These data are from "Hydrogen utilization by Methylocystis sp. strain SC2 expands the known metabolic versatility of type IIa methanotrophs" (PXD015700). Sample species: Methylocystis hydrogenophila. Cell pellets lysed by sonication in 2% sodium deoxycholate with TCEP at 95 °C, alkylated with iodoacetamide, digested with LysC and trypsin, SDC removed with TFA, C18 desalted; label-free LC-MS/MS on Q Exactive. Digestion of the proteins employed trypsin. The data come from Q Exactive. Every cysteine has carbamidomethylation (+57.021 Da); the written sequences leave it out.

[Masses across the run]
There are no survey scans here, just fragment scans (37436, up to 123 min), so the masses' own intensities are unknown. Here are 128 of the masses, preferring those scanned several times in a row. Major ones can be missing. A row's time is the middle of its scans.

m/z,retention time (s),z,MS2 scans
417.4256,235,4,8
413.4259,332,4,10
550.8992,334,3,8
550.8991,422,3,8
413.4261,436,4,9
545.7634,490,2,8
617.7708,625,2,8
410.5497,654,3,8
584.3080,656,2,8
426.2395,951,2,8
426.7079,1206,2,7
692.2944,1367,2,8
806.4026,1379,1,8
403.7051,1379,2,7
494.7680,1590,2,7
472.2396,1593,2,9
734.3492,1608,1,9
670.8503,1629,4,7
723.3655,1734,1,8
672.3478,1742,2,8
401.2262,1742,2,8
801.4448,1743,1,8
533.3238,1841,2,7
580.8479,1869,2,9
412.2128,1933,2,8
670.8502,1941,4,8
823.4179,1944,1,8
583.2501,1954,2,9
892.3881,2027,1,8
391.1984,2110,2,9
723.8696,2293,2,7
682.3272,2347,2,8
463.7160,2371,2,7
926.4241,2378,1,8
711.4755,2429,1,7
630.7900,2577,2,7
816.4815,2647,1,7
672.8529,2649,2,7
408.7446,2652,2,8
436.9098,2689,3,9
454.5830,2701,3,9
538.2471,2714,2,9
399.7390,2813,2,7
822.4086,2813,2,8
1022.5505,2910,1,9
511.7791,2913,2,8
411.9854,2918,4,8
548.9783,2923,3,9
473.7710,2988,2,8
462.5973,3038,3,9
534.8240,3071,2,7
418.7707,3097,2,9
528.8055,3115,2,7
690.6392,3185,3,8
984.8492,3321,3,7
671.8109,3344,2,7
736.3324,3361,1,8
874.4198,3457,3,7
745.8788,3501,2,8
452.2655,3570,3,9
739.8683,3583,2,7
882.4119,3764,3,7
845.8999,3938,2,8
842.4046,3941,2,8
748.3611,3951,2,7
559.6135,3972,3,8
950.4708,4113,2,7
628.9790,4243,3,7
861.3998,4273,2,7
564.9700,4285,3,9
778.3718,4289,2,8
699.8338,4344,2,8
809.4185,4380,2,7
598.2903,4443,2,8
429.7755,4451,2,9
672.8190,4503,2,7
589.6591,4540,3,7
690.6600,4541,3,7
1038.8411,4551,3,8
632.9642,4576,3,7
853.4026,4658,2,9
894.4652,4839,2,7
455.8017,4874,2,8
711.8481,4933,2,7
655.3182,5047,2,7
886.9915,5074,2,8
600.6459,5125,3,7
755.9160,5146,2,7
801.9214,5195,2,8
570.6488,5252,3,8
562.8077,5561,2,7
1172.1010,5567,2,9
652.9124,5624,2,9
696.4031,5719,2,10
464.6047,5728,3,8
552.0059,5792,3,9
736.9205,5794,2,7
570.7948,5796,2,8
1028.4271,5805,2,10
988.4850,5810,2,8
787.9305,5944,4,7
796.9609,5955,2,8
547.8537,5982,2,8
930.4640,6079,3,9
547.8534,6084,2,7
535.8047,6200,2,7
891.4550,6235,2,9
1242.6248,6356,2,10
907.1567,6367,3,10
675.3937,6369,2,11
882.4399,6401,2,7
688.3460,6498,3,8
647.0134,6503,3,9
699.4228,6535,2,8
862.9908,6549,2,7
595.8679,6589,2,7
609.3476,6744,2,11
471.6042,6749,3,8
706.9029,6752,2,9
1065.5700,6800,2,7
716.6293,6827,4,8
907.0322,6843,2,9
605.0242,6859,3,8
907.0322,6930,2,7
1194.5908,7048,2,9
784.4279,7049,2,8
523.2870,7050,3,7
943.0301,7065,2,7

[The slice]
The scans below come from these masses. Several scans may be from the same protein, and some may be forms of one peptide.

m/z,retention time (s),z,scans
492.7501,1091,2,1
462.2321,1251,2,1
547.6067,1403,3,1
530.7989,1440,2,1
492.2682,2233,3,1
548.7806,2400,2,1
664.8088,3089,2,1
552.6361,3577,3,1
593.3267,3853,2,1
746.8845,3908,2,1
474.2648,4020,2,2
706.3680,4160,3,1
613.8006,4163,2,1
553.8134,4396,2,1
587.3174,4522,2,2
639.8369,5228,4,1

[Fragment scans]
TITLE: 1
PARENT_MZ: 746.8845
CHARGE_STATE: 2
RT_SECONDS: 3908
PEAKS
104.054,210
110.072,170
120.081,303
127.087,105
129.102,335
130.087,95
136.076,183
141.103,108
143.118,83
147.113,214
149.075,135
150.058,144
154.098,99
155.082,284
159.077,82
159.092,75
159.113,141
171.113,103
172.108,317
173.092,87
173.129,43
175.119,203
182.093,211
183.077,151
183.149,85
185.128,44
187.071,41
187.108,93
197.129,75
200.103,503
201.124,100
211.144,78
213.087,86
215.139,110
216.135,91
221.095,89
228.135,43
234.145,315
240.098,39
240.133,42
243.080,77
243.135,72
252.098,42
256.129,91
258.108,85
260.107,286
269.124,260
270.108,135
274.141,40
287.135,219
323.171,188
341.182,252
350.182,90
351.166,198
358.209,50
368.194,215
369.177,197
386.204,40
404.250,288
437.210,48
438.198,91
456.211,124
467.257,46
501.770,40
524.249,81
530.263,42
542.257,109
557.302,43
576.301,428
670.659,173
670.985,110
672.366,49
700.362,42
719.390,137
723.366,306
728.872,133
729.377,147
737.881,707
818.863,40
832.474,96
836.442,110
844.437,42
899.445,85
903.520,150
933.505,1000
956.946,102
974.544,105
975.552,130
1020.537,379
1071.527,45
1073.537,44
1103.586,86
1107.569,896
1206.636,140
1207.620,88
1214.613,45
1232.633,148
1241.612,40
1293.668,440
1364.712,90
Peptide matches:
1) QASVSSPLFGDGISK [confident]
Fragment matches: 120.081 -> imm(F); 129.102 -> y1-H2O; 130.087 -> y1-NH3; 143.118 -> internal-GI-CO; 147.113 -> y1; 159.077 -> internal-AS; 159.113 -> internal-SV-CO; 171.113 -> internal-GI; 172.108 -> a2; 173.129 -> internal-IS-CO; 182.093 -> b2-H2O; 183.077 -> b2-NH3; 183.149 -> internal-PL-CO; 187.108 -> internal-SV; 200.103 -> b2; 201.124 -> internal-IS; 211.144 -> internal-PL; 216.135 -> y2-H2O; 234.145 -> y2; 256.129 -> internal-SVS-H2O; 269.124 -> b3-H2O; 270.108 -> b3-NH3; 274.141 -> internal-SVS; 287.135 -> b3; 358.209 -> a4; 368.194 -> b4-H2O; 369.177 -> b4-NH3; 386.204 -> b4; 404.250 -> y4; 456.211 -> b5-NH3; 467.257 -> y9^2; 501.770 -> y10-H2O^2; 530.263 -> internal-PLFGD; 542.257 -> b6-H2O; 576.301 -> y6; 723.366 -> y7; 737.881 -> precursor-H2O^2; 933.505 -> y9; 1020.537 -> y10; 1107.569 -> y11; 1206.636 -> y12; 1241.612 -> b13-H2O; 1293.668 -> y13; 1364.712 -> y14

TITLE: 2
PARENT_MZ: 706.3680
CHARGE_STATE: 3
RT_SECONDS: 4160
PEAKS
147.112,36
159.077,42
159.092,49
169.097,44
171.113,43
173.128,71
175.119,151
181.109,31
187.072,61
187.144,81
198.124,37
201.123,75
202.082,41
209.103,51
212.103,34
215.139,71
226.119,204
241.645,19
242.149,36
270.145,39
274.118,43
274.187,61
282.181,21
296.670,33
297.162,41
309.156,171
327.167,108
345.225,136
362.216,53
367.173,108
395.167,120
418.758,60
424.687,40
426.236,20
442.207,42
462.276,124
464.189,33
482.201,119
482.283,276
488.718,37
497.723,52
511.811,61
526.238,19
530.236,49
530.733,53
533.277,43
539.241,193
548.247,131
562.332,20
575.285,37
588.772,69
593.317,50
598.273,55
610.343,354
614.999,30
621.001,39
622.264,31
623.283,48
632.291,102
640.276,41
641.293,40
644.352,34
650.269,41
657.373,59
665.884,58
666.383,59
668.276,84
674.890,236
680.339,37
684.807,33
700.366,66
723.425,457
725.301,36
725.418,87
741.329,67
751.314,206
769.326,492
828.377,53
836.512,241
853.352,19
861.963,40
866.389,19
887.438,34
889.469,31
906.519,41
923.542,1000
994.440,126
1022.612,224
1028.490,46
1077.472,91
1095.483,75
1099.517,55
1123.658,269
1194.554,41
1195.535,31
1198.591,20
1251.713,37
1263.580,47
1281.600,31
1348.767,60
Peptide matches:
1) GEAHSWTPQTVSLLQHAVR [confident]
Fragment matches: 159.077 -> a2; 159.092 -> imm(W); 171.113 -> internal-AV; 173.128 -> internal-TV-CO; 175.119 -> y1; 181.109 -> internal-AH-CO; 187.072 -> b2; 198.124 -> internal-PQ-CO; 201.123 -> internal-TV; 209.103 -> internal-AH; 226.119 -> internal-PQ; 241.645 -> y4^2; 242.149 -> internal-LQ; 274.118 -> internal-SW; 274.187 -> y2; 297.162 -> y5-NH3^2; 309.156 -> internal-TPQ-H2O; 327.167 -> internal-TPQ; 345.225 -> y3; 362.216 -> y6^2; 367.173 -> a4; 395.167 -> b4; 418.758 -> y7^2; 424.687 -> b8-H2O^2; 426.236 -> internal-PQTV; 462.276 -> y8^2; 464.189 -> b5-H2O; 482.201 -> b5; 482.283 -> y4; 488.718 -> b9-H2O^2; 497.723 -> b9^2; 511.811 -> y9^2; 539.241 -> b10-H2O^2; 548.247 -> b10^2; 562.332 -> y10^2; 588.772 -> b11-H2O^2; 593.317 -> y5-NH3; 610.343 -> y5; 632.291 -> b12-H2O^2; 641.293 -> b12^2; 650.269 -> b6-H2O; 665.884 -> y12-H2O^2; 666.383 -> y12-NH3^2; 668.276 -> b6; 674.890 -> y12^2; 700.366 -> precursor-H2O^3; 723.425 -> y6; 725.418 -> y13^2; 741.329 -> a7; 751.314 -> b7-H2O; 769.326 -> b7; 836.512 -> y7; 861.963 -> y15^2; 866.389 -> b8; 906.519 -> y8-NH3; 923.542 -> y8; 994.440 -> b9; 1022.612 -> y9; 1077.472 -> b10-H2O; 1095.483 -> b10; 1123.658 -> y10; 1194.554 -> b11; 1251.713 -> y11; 1263.580 -> b12-H2O; 1281.600 -> b12; 1348.767 -> y12

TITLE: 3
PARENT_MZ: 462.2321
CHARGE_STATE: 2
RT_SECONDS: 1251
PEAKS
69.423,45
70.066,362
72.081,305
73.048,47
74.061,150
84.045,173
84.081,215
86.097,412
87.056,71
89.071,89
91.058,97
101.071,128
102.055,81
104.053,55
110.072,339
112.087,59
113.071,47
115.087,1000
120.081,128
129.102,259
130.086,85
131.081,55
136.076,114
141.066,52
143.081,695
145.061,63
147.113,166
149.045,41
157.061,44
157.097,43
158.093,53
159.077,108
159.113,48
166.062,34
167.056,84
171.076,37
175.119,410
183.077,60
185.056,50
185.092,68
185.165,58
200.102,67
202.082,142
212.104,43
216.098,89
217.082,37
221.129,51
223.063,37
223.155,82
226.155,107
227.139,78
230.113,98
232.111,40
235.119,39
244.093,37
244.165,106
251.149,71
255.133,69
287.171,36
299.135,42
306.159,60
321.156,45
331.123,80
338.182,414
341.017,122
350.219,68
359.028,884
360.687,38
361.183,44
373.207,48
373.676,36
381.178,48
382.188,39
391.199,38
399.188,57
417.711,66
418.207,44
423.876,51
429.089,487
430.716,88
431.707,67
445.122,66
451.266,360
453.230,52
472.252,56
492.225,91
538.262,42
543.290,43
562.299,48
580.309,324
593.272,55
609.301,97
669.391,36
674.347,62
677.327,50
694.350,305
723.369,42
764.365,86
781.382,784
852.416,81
Peptide matches:
1) AASNEIYR [confident]
Fragment matches: 84.045 -> imm(E-H2O); 86.097 -> imm(L/I); 87.056 -> imm(N); 102.055 -> imm(E); 112.087 -> imm(R-NH3); 115.087 -> a2; 131.081 -> internal-AS-CO; 136.076 -> imm(Y); 141.066 -> internal-AS-H2O; 143.081 -> b2; 158.093 -> y1-NH3; 159.077 -> internal-AS; 175.119 -> y1; 202.082 -> internal-SN; 212.104 -> b3-H2O; 216.098 -> internal-NE-CO; 230.113 -> b3; 244.093 -> internal-NE; 321.156 -> y2-NH3; 331.123 -> internal-SNE; 338.182 -> y2; 382.188 -> y6-H2O^2; 391.199 -> y6^2; 417.711 -> y7-H2O^2; 451.266 -> y3; 453.230 -> precursor-H2O^2; 562.299 -> y4-H2O; 580.309 -> y4; 677.327 -> y5-NH3; 694.350 -> y5; 781.382 -> y6; 852.416 -> y7

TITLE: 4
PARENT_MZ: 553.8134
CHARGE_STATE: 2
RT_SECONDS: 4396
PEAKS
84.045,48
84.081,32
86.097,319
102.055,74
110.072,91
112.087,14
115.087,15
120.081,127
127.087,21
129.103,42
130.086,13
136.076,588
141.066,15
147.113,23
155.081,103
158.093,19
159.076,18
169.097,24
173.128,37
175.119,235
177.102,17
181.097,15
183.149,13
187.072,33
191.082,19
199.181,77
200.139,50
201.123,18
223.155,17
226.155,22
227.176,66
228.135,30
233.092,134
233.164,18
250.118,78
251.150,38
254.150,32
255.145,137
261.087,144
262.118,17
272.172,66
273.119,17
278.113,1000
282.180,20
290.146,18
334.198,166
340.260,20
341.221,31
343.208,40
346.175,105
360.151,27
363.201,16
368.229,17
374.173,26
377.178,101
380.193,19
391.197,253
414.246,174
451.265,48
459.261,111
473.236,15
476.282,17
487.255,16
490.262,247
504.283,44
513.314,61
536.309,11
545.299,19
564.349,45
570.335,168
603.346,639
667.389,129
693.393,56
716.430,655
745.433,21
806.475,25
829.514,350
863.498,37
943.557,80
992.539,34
Peptide matches:
1) YNIIILSDR [confident]
Fragment matches: 86.097 -> imm(L/I); 112.087 -> imm(R-NH3); 136.076 -> imm(Y); 158.093 -> y1-NH3; 173.128 -> internal-LS-CO; 175.119 -> y1; 199.181 -> internal-II-CO; 200.139 -> internal-NI-CO; 201.123 -> internal-LS; 227.176 -> internal-II; 228.135 -> internal-NI; 250.118 -> a2; 261.087 -> b2-NH3; 273.119 -> y2-NH3; 278.113 -> b2; 290.146 -> y2; 340.260 -> internal-III; 341.221 -> internal-NII; 360.151 -> y3-NH3; 363.201 -> a3; 374.173 -> b3-NH3; 377.178 -> y3; 391.197 -> b3; 473.236 -> y4-NH3; 487.255 -> b4-NH3; 490.262 -> y4; 504.283 -> b4; 545.299 -> precursor-NH3^2; 603.346 -> y5; 716.430 -> y6; 829.514 -> y7; 943.557 -> y8

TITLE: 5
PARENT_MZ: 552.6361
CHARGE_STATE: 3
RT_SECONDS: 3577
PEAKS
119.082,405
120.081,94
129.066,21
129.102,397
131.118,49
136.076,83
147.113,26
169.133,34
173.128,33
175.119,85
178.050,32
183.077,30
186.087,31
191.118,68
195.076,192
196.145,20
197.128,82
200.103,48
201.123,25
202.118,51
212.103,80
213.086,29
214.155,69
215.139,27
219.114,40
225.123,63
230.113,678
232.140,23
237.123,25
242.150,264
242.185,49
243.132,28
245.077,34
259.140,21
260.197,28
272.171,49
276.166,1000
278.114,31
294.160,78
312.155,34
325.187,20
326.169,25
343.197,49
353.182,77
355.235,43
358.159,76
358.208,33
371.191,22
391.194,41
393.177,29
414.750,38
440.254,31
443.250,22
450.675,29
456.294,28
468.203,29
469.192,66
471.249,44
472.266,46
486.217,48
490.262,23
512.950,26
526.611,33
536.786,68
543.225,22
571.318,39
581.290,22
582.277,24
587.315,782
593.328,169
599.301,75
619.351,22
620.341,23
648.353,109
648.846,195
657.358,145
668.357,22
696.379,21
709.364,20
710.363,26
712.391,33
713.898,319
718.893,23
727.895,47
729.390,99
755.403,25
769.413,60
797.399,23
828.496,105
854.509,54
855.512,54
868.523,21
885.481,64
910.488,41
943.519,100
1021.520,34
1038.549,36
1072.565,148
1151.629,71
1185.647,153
Peptide matches:
1) TQIQLEDLKPVDTR [confident]
Fragment matches: 169.133 -> internal-PV-CO; 175.119 -> y1; 197.128 -> internal-PV; 202.118 -> a2; 212.103 -> b2-H2O; 213.086 -> b2-NH3; 214.155 -> internal-QI-CO; 215.139 -> internal-LE-CO; 225.123 -> internal-LE-H2O; 230.113 -> b2; 237.123 -> y4-NH3^2; 242.150 -> internal-QI; 242.185 -> internal-LK; 243.132 -> internal-LE; 245.077 -> internal-ED; 259.140 -> y2-NH3; 276.166 -> y2; 294.160 -> y5^2; 312.155 -> internal-PVD; 325.187 -> b3-H2O; 326.169 -> b3-NH3; 343.197 -> b3; 353.182 -> internal-QLE-H2O; 355.235 -> internal-IQL; 358.159 -> internal-LED; 358.208 -> y6^2; 371.191 -> internal-QLE; 391.194 -> y3; 414.750 -> y7^2; 472.266 -> y8^2; 486.217 -> internal-QLED; 490.262 -> y4; 536.786 -> y9^2; 587.315 -> y5; 593.328 -> y10^2; 648.353 -> y11-H2O^2; 648.846 -> y11-NH3^2; 657.358 -> y11^2; 713.898 -> y12^2; 769.413 -> y13-NH3^2; 828.496 -> y7; 943.519 -> y8; 1072.565 -> y9; 1185.647 -> y10

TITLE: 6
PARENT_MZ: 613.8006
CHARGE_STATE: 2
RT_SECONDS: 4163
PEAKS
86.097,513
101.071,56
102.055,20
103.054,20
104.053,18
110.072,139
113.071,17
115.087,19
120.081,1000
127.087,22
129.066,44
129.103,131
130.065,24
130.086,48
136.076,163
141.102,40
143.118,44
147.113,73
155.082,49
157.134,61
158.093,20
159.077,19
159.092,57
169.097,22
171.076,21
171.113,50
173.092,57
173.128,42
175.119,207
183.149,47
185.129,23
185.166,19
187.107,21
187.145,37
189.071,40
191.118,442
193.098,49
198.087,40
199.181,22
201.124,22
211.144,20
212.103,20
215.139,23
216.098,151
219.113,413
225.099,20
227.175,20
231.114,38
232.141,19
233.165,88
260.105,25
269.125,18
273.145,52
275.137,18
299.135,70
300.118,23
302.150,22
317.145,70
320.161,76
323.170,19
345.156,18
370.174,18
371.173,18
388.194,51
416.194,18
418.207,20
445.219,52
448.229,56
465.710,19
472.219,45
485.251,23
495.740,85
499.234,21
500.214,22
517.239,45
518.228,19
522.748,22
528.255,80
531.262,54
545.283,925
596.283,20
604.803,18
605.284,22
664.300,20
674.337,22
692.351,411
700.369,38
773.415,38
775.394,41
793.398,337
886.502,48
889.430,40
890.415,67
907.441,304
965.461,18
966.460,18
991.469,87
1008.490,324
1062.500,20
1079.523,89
Peptide matches:
1) FATNTFPSWR [confident]
Fragment matches: 120.081 -> imm(F); 155.082 -> internal-AT-H2O; 158.093 -> y1-NH3; 159.092 -> imm(W); 173.092 -> internal-AT; 175.119 -> y1; 191.118 -> a2; 198.087 -> internal-TN-H2O; 216.098 -> internal-TN; 219.113 -> b2; 299.135 -> internal-TNT-H2O; 302.150 -> b3-H2O; 317.145 -> internal-TNT; 320.161 -> b3; 371.173 -> internal-PSW; 388.194 -> y6-H2O^2; 416.194 -> b4-H2O; 445.219 -> y7-H2O^2; 448.229 -> y3; 495.740 -> y8-H2O^2; 517.239 -> b5-H2O; 518.228 -> b5-NH3; 528.255 -> y4-NH3; 531.262 -> y9-H2O^2; 545.283 -> y4; 605.284 -> precursor-NH3^2; 674.337 -> y5-H2O; 692.351 -> y5; 775.394 -> y6-H2O; 793.398 -> y6; 889.430 -> y7-H2O; 890.415 -> y7-NH3; 907.441 -> y7; 991.469 -> y8-NH3; 1008.490 -> y8; 1062.500 -> y9-NH3; 1079.523 -> y9

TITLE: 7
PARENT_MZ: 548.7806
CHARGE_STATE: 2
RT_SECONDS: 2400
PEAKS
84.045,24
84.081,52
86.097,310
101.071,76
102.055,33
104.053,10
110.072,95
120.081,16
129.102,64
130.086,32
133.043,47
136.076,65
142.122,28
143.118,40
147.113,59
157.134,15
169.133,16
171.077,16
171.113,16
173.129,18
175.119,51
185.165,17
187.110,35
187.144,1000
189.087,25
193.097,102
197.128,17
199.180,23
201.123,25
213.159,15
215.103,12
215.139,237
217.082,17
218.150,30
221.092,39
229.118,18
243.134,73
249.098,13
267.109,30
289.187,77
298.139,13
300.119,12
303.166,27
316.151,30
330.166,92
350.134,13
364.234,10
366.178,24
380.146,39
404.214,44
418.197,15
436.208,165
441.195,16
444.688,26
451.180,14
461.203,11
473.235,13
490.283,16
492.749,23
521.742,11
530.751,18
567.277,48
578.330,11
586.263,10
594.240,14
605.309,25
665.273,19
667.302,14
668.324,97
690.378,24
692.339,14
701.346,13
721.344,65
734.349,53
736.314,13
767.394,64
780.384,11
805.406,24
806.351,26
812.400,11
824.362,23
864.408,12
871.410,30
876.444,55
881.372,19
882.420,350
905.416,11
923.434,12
Peptide matches:
1) TIDVTYDAAK [confident]
Fragment matches: 84.081 -> imm(K-NH3); 86.097 -> imm(L/I); 129.102 -> y1-H2O; 130.086 -> y1-NH3; 136.076 -> imm(Y); 147.113 -> y1; 187.110 -> internal-DV-CO; 187.144 -> a2; 197.128 -> b2-H2O; 201.123 -> y2-NH3; 215.103 -> internal-DV; 215.139 -> b2; 218.150 -> y2; 229.118 -> internal-ID; 289.187 -> y3; 298.139 -> internal-DVT-H2O; 316.151 -> internal-DVT; 330.166 -> b3; 350.134 -> internal-YDA; 380.146 -> internal-TYD; 404.214 -> y4; 451.180 -> internal-TYDA; 567.277 -> y5; 668.324 -> y6; 767.394 -> y7; 864.408 -> y8-H2O; 882.420 -> y8
Another precursor seems to contribute: LLHEDMAIR (2+, m/z 549.29): 175.119 -> y1; 364.234 -> b3; 490.283 -> y4; 605.309 -> y5; 734.349 -> y6; 871.410 -> y7

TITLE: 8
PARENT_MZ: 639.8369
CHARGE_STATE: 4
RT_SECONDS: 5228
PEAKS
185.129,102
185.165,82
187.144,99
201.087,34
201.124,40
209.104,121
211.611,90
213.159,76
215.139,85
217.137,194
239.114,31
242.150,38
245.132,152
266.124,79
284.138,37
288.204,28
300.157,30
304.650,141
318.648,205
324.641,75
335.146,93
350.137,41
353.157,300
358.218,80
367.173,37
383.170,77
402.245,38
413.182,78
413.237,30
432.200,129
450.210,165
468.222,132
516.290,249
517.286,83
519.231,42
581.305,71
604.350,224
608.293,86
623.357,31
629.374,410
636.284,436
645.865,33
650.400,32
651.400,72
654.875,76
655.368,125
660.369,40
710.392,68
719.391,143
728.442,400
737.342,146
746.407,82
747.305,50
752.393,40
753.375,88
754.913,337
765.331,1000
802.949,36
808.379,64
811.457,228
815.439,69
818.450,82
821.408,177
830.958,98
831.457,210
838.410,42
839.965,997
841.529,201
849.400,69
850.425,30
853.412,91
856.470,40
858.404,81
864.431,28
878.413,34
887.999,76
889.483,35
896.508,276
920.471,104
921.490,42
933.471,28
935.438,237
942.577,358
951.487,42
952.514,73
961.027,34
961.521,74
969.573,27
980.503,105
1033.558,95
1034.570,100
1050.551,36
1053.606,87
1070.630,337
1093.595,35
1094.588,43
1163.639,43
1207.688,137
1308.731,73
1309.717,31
Peptide matches:
1) HAGSPWEIGLAETHQTLVLNNLR [confident]
Fragment matches: 185.129 -> internal-LA; 185.165 -> internal-LV-CO; 187.144 -> internal-TL-CO; 201.087 -> internal-AE; 209.104 -> b2; 213.159 -> internal-LV; 215.139 -> internal-TL; 239.114 -> internal-TH; 242.150 -> internal-GLA; 266.124 -> b3; 284.138 -> internal-PW; 288.204 -> y2; 300.157 -> internal-EIG; 318.648 -> b6^2; 335.146 -> b4-H2O; 353.157 -> b4; 367.173 -> internal-THQ; 383.170 -> b7^2; 402.245 -> y3; 413.182 -> internal-PWE; 413.237 -> internal-EIGL; 432.200 -> b5-H2O; 450.210 -> b5; 468.222 -> b9^2; 516.290 -> y4; 604.350 -> y10^2; 608.293 -> a6; 629.374 -> y5; 636.284 -> b6; 645.865 -> y11-H2O^2; 654.875 -> y11^2; 710.392 -> y12-H2O^2; 719.391 -> y12^2; 728.442 -> y6; 737.342 -> a7; 746.407 -> y13-NH3^2; 754.913 -> y13^2; 765.331 -> b7; 802.949 -> y14-NH3^2; 811.457 -> y14^2; 830.958 -> y15-H2O^2; 831.457 -> y15-NH3^2; 839.965 -> y15^2; 841.529 -> y7; 849.400 -> b16-H2O^2; 850.425 -> a8; 858.404 -> b16^2; 878.413 -> b8; 887.999 -> y16-NH3^2; 896.508 -> y16^2; 935.438 -> b9; 942.577 -> y8; 952.514 -> y17-NH3^2; 961.027 -> y17^2; 961.521 -> y17^2 iso1; 1053.606 -> y9-NH3; 1070.630 -> y9; 1093.595 -> y19-H2O^2; 1207.688 -> y10; 1308.731 -> y11

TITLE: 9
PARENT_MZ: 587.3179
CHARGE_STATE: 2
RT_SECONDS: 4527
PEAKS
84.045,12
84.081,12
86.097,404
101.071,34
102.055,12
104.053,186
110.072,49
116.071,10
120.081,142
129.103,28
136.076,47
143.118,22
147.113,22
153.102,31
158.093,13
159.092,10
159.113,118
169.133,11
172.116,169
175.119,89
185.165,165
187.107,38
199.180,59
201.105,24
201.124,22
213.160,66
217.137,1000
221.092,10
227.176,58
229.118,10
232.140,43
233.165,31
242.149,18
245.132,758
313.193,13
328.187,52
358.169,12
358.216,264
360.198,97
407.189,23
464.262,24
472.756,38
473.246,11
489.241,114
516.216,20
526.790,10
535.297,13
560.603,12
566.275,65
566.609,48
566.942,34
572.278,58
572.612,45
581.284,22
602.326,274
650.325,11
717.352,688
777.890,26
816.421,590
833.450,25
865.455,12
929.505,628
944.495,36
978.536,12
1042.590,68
Peptide matches:
1) MLLVDLEQGR [confident]
Fragment matches: 84.045 -> imm(E-H2O); 86.097 -> imm(L/I); 101.071 -> imm(Q); 102.055 -> imm(E); 104.053 -> imm(M); 158.093 -> y1-NH3; 175.119 -> y1; 185.165 -> internal-LV-CO; 199.180 -> internal-LL-CO; 201.124 -> internal-DL-CO; 213.160 -> internal-LV; 217.137 -> a2; 227.176 -> internal-LL; 229.118 -> internal-DL; 232.140 -> y2; 245.132 -> b2; 328.187 -> internal-LVD; 358.216 -> b3; 360.198 -> y3; 489.241 -> y4; 602.326 -> y5; 717.352 -> y6; 816.421 -> y7; 929.505 -> y8; 1042.590 -> y9

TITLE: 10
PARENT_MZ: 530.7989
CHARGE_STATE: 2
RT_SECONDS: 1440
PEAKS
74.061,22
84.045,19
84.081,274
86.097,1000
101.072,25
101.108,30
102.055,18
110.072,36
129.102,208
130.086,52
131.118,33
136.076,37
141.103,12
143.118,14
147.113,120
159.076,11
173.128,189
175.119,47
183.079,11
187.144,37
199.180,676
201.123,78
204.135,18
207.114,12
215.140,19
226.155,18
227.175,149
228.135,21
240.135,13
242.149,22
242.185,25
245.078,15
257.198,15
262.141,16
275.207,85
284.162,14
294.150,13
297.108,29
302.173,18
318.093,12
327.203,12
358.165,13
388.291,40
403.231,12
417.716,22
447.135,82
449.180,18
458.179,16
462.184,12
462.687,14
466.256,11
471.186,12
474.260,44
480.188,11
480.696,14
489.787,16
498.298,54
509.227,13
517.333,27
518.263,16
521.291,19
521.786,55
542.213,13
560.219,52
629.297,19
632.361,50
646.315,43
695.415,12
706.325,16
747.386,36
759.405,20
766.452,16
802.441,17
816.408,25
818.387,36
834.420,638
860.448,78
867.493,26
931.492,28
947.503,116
Peptide matches:
1) IISDDEIKK [confident]
Fragment matches: 84.045 -> imm(E-H2O); 84.081 -> imm(K-NH3); 86.097 -> imm(L/I); 101.108 -> imm(K); 102.055 -> imm(E); 129.102 -> y1-H2O; 130.086 -> y1-NH3; 147.113 -> y1; 173.128 -> internal-IS-CO; 199.180 -> a2; 201.123 -> internal-IS; 227.175 -> b2; 242.185 -> internal-IK; 245.078 -> internal-DE; 257.198 -> y2-H2O; 275.207 -> y2; 318.093 -> internal-SDD; 388.291 -> y3; 417.716 -> y7^2; 447.135 -> internal-SDDE; 474.260 -> y8^2; 517.333 -> y4; 632.361 -> y5; 747.386 -> y6; 816.408 -> y7-H2O; 834.420 -> y7; 947.503 -> y8

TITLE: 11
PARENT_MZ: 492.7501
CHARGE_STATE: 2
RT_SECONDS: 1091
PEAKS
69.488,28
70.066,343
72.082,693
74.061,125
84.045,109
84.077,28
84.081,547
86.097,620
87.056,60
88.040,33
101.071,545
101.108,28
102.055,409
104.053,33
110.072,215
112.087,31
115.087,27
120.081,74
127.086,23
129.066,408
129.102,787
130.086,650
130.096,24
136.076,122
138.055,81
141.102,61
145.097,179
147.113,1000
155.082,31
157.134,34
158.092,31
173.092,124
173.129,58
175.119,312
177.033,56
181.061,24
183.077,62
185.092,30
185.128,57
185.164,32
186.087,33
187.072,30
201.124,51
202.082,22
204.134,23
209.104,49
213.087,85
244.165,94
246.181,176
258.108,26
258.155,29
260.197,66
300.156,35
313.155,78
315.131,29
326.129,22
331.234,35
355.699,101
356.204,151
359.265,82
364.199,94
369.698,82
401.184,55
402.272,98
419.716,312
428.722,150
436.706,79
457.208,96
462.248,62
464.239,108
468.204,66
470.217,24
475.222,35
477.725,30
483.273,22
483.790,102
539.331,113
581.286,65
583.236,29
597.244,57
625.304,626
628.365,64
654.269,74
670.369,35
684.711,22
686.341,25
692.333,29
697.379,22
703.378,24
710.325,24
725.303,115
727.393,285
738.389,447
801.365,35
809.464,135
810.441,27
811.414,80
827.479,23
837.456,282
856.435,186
Peptide matches:
1) GAEGMHAAIK [confident]
Fragment matches: 84.045 -> imm(E-H2O); 84.081 -> imm(K-NH3); 86.097 -> imm(L/I); 101.071 -> a2; 101.108 -> imm(K); 102.055 -> imm(E); 104.053 -> imm(M); 110.072 -> imm(H); 129.066 -> b2; 129.102 -> y1-H2O; 130.086 -> y1-NH3; 147.113 -> y1; 258.108 -> b3; 260.197 -> y2; 315.131 -> b4; 326.129 -> internal-GMH; 331.234 -> y3; 364.199 -> y7^2; 402.272 -> y4; 419.716 -> y8-H2O^2; 428.722 -> y8^2; 464.239 -> y9^2; 539.331 -> y5; 583.236 -> b6; 654.269 -> b7; 670.369 -> y6; 725.303 -> b8; 727.393 -> y7; 856.435 -> y8
Another precursor seems to contribute: AQRPGDIVK (2+, m/z 492.28): 246.181 -> y2; 356.204 -> b3; 359.265 -> y3; 625.304 -> b6; 628.365 -> y6; 738.389 -> b7; 837.456 -> b8

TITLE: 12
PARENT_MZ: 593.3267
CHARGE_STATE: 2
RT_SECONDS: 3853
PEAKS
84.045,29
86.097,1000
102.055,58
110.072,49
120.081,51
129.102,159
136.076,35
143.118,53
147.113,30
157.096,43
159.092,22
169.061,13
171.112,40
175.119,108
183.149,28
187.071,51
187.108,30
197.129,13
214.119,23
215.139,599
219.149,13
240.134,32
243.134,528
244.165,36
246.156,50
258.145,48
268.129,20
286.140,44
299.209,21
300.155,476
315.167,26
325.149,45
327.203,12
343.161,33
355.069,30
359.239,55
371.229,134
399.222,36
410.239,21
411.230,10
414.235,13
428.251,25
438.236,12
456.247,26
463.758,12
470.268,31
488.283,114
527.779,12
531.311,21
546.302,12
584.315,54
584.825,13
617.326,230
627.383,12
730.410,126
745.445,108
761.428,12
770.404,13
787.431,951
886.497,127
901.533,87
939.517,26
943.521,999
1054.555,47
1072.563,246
Peptide matches:
1) IEGVGLEEIAR [confident]
Fragment matches: 84.045 -> imm(E-H2O); 86.097 -> imm(L/I); 102.055 -> imm(E); 129.102 -> internal-GV-CO; 143.118 -> internal-GL-CO; 157.096 -> internal-GV; 169.061 -> internal-EG-H2O; 171.112 -> internal-GL; 175.119 -> y1; 187.071 -> internal-EG; 214.119 -> internal-GVG; 215.139 -> a2; 243.134 -> b2; 246.156 -> y2; 268.129 -> internal-EGV-H2O; 286.140 -> internal-EGV; 300.155 -> b3; 327.203 -> internal-GVGL; 343.161 -> internal-EGVG; 359.239 -> y3; 371.229 -> a4; 399.222 -> b4; 428.251 -> a5; 438.236 -> b5-H2O; 456.247 -> b5; 470.268 -> y4-H2O; 488.283 -> y4; 527.779 -> y10-H2O^2; 617.326 -> y5; 730.410 -> y6; 770.404 -> y7-NH3; 787.431 -> y7; 886.497 -> y8; 943.521 -> y9; 1054.555 -> y10-H2O; 1072.563 -> y10

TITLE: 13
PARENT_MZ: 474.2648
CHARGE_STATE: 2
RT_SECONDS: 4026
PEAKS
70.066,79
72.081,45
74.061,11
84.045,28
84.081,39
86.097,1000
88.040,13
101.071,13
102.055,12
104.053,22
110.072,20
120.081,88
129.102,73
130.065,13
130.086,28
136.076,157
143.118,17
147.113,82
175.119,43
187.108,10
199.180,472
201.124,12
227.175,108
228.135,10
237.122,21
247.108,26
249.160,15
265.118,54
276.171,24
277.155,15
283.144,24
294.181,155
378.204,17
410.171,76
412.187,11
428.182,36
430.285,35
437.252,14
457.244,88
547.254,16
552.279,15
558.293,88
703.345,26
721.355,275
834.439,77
Peptide matches:
1) LLYTYFK [confident]
Fragment matches: 74.061 -> imm(T); 84.081 -> imm(K-NH3); 86.097 -> imm(L/I); 120.081 -> imm(F); 129.102 -> y1-H2O; 130.086 -> y1-NH3; 136.076 -> imm(Y); 147.113 -> y1; 199.180 -> a2; 227.175 -> b2; 237.122 -> internal-YT-CO; 247.108 -> internal-YT-H2O; 265.118 -> internal-YT; 276.171 -> y2-H2O; 277.155 -> y2-NH3; 294.181 -> y2; 378.204 -> internal-LYT; 410.171 -> internal-YTY-H2O; 412.187 -> internal-TYF; 428.182 -> internal-YTY; 457.244 -> y3; 558.293 -> y4; 703.345 -> y5-H2O; 721.355 -> y5; 834.439 -> y6

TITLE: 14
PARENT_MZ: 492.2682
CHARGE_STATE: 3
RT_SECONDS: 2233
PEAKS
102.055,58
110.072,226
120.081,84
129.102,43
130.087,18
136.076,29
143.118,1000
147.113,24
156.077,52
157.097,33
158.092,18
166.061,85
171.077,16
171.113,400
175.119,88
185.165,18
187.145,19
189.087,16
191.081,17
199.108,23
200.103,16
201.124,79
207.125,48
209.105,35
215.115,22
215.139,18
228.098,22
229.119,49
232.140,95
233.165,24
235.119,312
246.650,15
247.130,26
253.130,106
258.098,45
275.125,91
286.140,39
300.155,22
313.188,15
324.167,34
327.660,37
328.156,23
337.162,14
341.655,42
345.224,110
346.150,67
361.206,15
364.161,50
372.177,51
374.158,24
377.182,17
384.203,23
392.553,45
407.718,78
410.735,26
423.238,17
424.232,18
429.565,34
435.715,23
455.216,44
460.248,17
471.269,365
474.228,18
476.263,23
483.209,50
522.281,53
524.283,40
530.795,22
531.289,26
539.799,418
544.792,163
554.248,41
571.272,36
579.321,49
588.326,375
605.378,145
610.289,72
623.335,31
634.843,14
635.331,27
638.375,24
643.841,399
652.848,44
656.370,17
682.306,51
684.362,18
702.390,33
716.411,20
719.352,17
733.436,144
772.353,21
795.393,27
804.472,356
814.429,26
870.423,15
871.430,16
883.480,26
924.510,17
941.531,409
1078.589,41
Peptide matches:
1) AVEPHHAQIFIGR [confident]
Fragment matches: 102.055 -> imm(E); 110.072 -> imm(H); 120.081 -> imm(F); 143.118 -> a2; 158.092 -> y1-NH3; 171.113 -> b2; 175.119 -> y1; 200.103 -> internal-AQ; 201.124 -> internal-VE-CO; 207.125 -> internal-PH-CO; 209.105 -> internal-HA; 215.115 -> y2-NH3; 229.119 -> internal-VE; 232.140 -> y2; 235.119 -> internal-PH; 246.650 -> y4^2; 247.130 -> internal-HH-CO; 275.125 -> internal-HH; 300.155 -> b3; 313.188 -> internal-AQI; 337.162 -> internal-HAQ; 345.224 -> y3; 346.150 -> internal-EPH-H2O; 364.161 -> internal-EPH; 372.177 -> internal-PHH; 392.553 -> y10^3; 435.715 -> b8^2; 471.269 -> y8^2; 531.289 -> y9-NH3^2; 539.799 -> y9^2; 571.272 -> internal-PHHAQ; 588.326 -> y10^2; 605.378 -> y5; 643.841 -> y11-H2O^2; 652.848 -> y11^2; 684.362 -> internal-PHHAQI; 716.411 -> y6-NH3; 733.436 -> y6; 804.472 -> y7; 870.423 -> b8; 871.430 -> b8 iso1; 924.510 -> y8-NH3; 941.531 -> y8; 1078.589 -> y9

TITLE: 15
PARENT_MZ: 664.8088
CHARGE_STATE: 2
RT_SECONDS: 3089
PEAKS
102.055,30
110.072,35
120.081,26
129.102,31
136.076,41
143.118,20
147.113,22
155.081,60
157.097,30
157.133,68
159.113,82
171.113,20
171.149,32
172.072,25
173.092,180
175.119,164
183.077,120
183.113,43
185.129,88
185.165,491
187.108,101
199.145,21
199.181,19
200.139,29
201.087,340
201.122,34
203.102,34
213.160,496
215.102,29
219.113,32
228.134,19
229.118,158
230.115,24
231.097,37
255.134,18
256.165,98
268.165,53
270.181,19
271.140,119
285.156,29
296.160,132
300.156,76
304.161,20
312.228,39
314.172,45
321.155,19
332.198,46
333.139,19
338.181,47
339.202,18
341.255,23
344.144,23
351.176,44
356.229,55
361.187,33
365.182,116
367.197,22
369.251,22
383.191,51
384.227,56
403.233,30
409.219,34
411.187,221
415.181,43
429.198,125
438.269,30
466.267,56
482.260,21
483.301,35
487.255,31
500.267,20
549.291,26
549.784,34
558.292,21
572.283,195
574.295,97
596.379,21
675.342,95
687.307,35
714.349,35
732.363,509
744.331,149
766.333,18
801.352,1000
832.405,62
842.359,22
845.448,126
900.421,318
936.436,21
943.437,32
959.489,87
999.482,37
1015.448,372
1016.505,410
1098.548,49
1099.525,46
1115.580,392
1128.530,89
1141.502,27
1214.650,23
Peptide matches:
1) EALDVGGDYAYR [confident]
Fragment matches: 102.055 -> a1; 136.076 -> imm(Y); 173.092 -> a2; 175.119 -> y1; 183.077 -> b2-H2O; 201.087 -> b2; 296.160 -> b3-H2O; 300.156 -> internal-ALD; 314.172 -> b3; 321.155 -> y2-NH3; 338.181 -> y2; 409.219 -> y3; 411.187 -> b4-H2O; 429.198 -> b4; 572.283 -> y4; 687.307 -> y5; 744.331 -> y6; 801.352 -> y7; 900.421 -> y8; 1015.448 -> y9; 1128.530 -> y10

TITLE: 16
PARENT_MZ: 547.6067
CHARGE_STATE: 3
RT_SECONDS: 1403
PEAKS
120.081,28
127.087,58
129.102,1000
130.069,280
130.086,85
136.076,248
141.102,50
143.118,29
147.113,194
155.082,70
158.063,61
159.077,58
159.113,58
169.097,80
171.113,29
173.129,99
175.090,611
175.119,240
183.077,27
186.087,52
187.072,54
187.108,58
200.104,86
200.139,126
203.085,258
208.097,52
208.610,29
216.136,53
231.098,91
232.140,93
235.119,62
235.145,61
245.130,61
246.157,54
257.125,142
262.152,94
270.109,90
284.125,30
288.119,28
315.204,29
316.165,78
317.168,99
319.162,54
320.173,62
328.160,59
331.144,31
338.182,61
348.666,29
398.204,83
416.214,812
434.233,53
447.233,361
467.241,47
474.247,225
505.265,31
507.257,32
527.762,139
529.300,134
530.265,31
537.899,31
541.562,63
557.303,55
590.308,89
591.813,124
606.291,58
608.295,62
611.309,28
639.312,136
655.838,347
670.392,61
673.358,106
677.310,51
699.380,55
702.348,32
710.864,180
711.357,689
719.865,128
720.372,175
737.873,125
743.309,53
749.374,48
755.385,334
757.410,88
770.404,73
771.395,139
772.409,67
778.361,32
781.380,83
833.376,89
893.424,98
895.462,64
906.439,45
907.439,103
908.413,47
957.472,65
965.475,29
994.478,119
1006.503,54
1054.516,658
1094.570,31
Peptide matches:
1) MAQGAKPGEGGQLPGDK [confident]
Fragment matches: 127.087 -> internal-PG-CO; 129.102 -> y1-H2O; 130.086 -> y1-NH3; 147.113 -> y1; 155.082 -> internal-PG; 159.077 -> internal-GE-CO; 175.090 -> a2; 186.087 -> internal-QG; 187.072 -> internal-GE; 200.104 -> internal-AQ; 200.139 -> internal-AK; 203.085 -> b2; 208.610 -> y4^2; 257.125 -> internal-AQG; 270.109 -> internal-PGD; 284.125 -> internal-PGE; 319.162 -> y3; 320.173 -> y6-H2O^2; 328.160 -> internal-AQGA; 331.144 -> b3; 398.204 -> y4-H2O; 416.214 -> y4; 527.762 -> y11^2; 529.300 -> y5; 591.813 -> y12^2; 655.838 -> y14^2; 710.864 -> y15-H2O^2; 711.357 -> y15-NH3^2; 719.865 -> y15^2; 720.372 -> y15^2 iso1; 755.385 -> y16^2; 771.395 -> y8; 957.472 -> y10; 1054.516 -> y11

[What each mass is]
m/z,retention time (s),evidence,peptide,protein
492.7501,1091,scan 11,GAEGMHAAIK,gltB
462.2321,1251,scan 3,AASNEIYR,gltB
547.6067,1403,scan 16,MAQGAKPGEGGQLPGDK,gltB
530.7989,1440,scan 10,IISDDEIKK,gltB
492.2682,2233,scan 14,AVEPHHAQIFIGR,gltB
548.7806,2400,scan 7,TIDVTYDAAK,gltB
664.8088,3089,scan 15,EALDVGGDYAYR,gltB
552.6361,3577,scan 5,TQIQLEDLKPVDTR,gltB
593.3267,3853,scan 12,IEGVGLEEIAR,gltB
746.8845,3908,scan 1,QASVSSPLFGDGISK,a variant or close relative of gltB
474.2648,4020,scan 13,LLYTYFK,gltB
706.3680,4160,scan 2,GEAHSWTPQTVSLLQHAVR,gltB
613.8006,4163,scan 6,FATNTFPSWR,gltB
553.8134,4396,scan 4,YNIIILSDR,gltB
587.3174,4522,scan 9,MLLVDLEQGR,gltB
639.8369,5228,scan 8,HAGSPWEIGLAETHQTLVLNNLR,gltB

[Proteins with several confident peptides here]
- Scans 1, 2, 3, 4, 5, 6, 7, 8, 9, 10, 11, 12, 13, 14, 15 and 16: 16 peptides of Glutamate synthase large subunit (gltB, A0ABX6ELV5, Methylocystis rosea) or of its close relatives.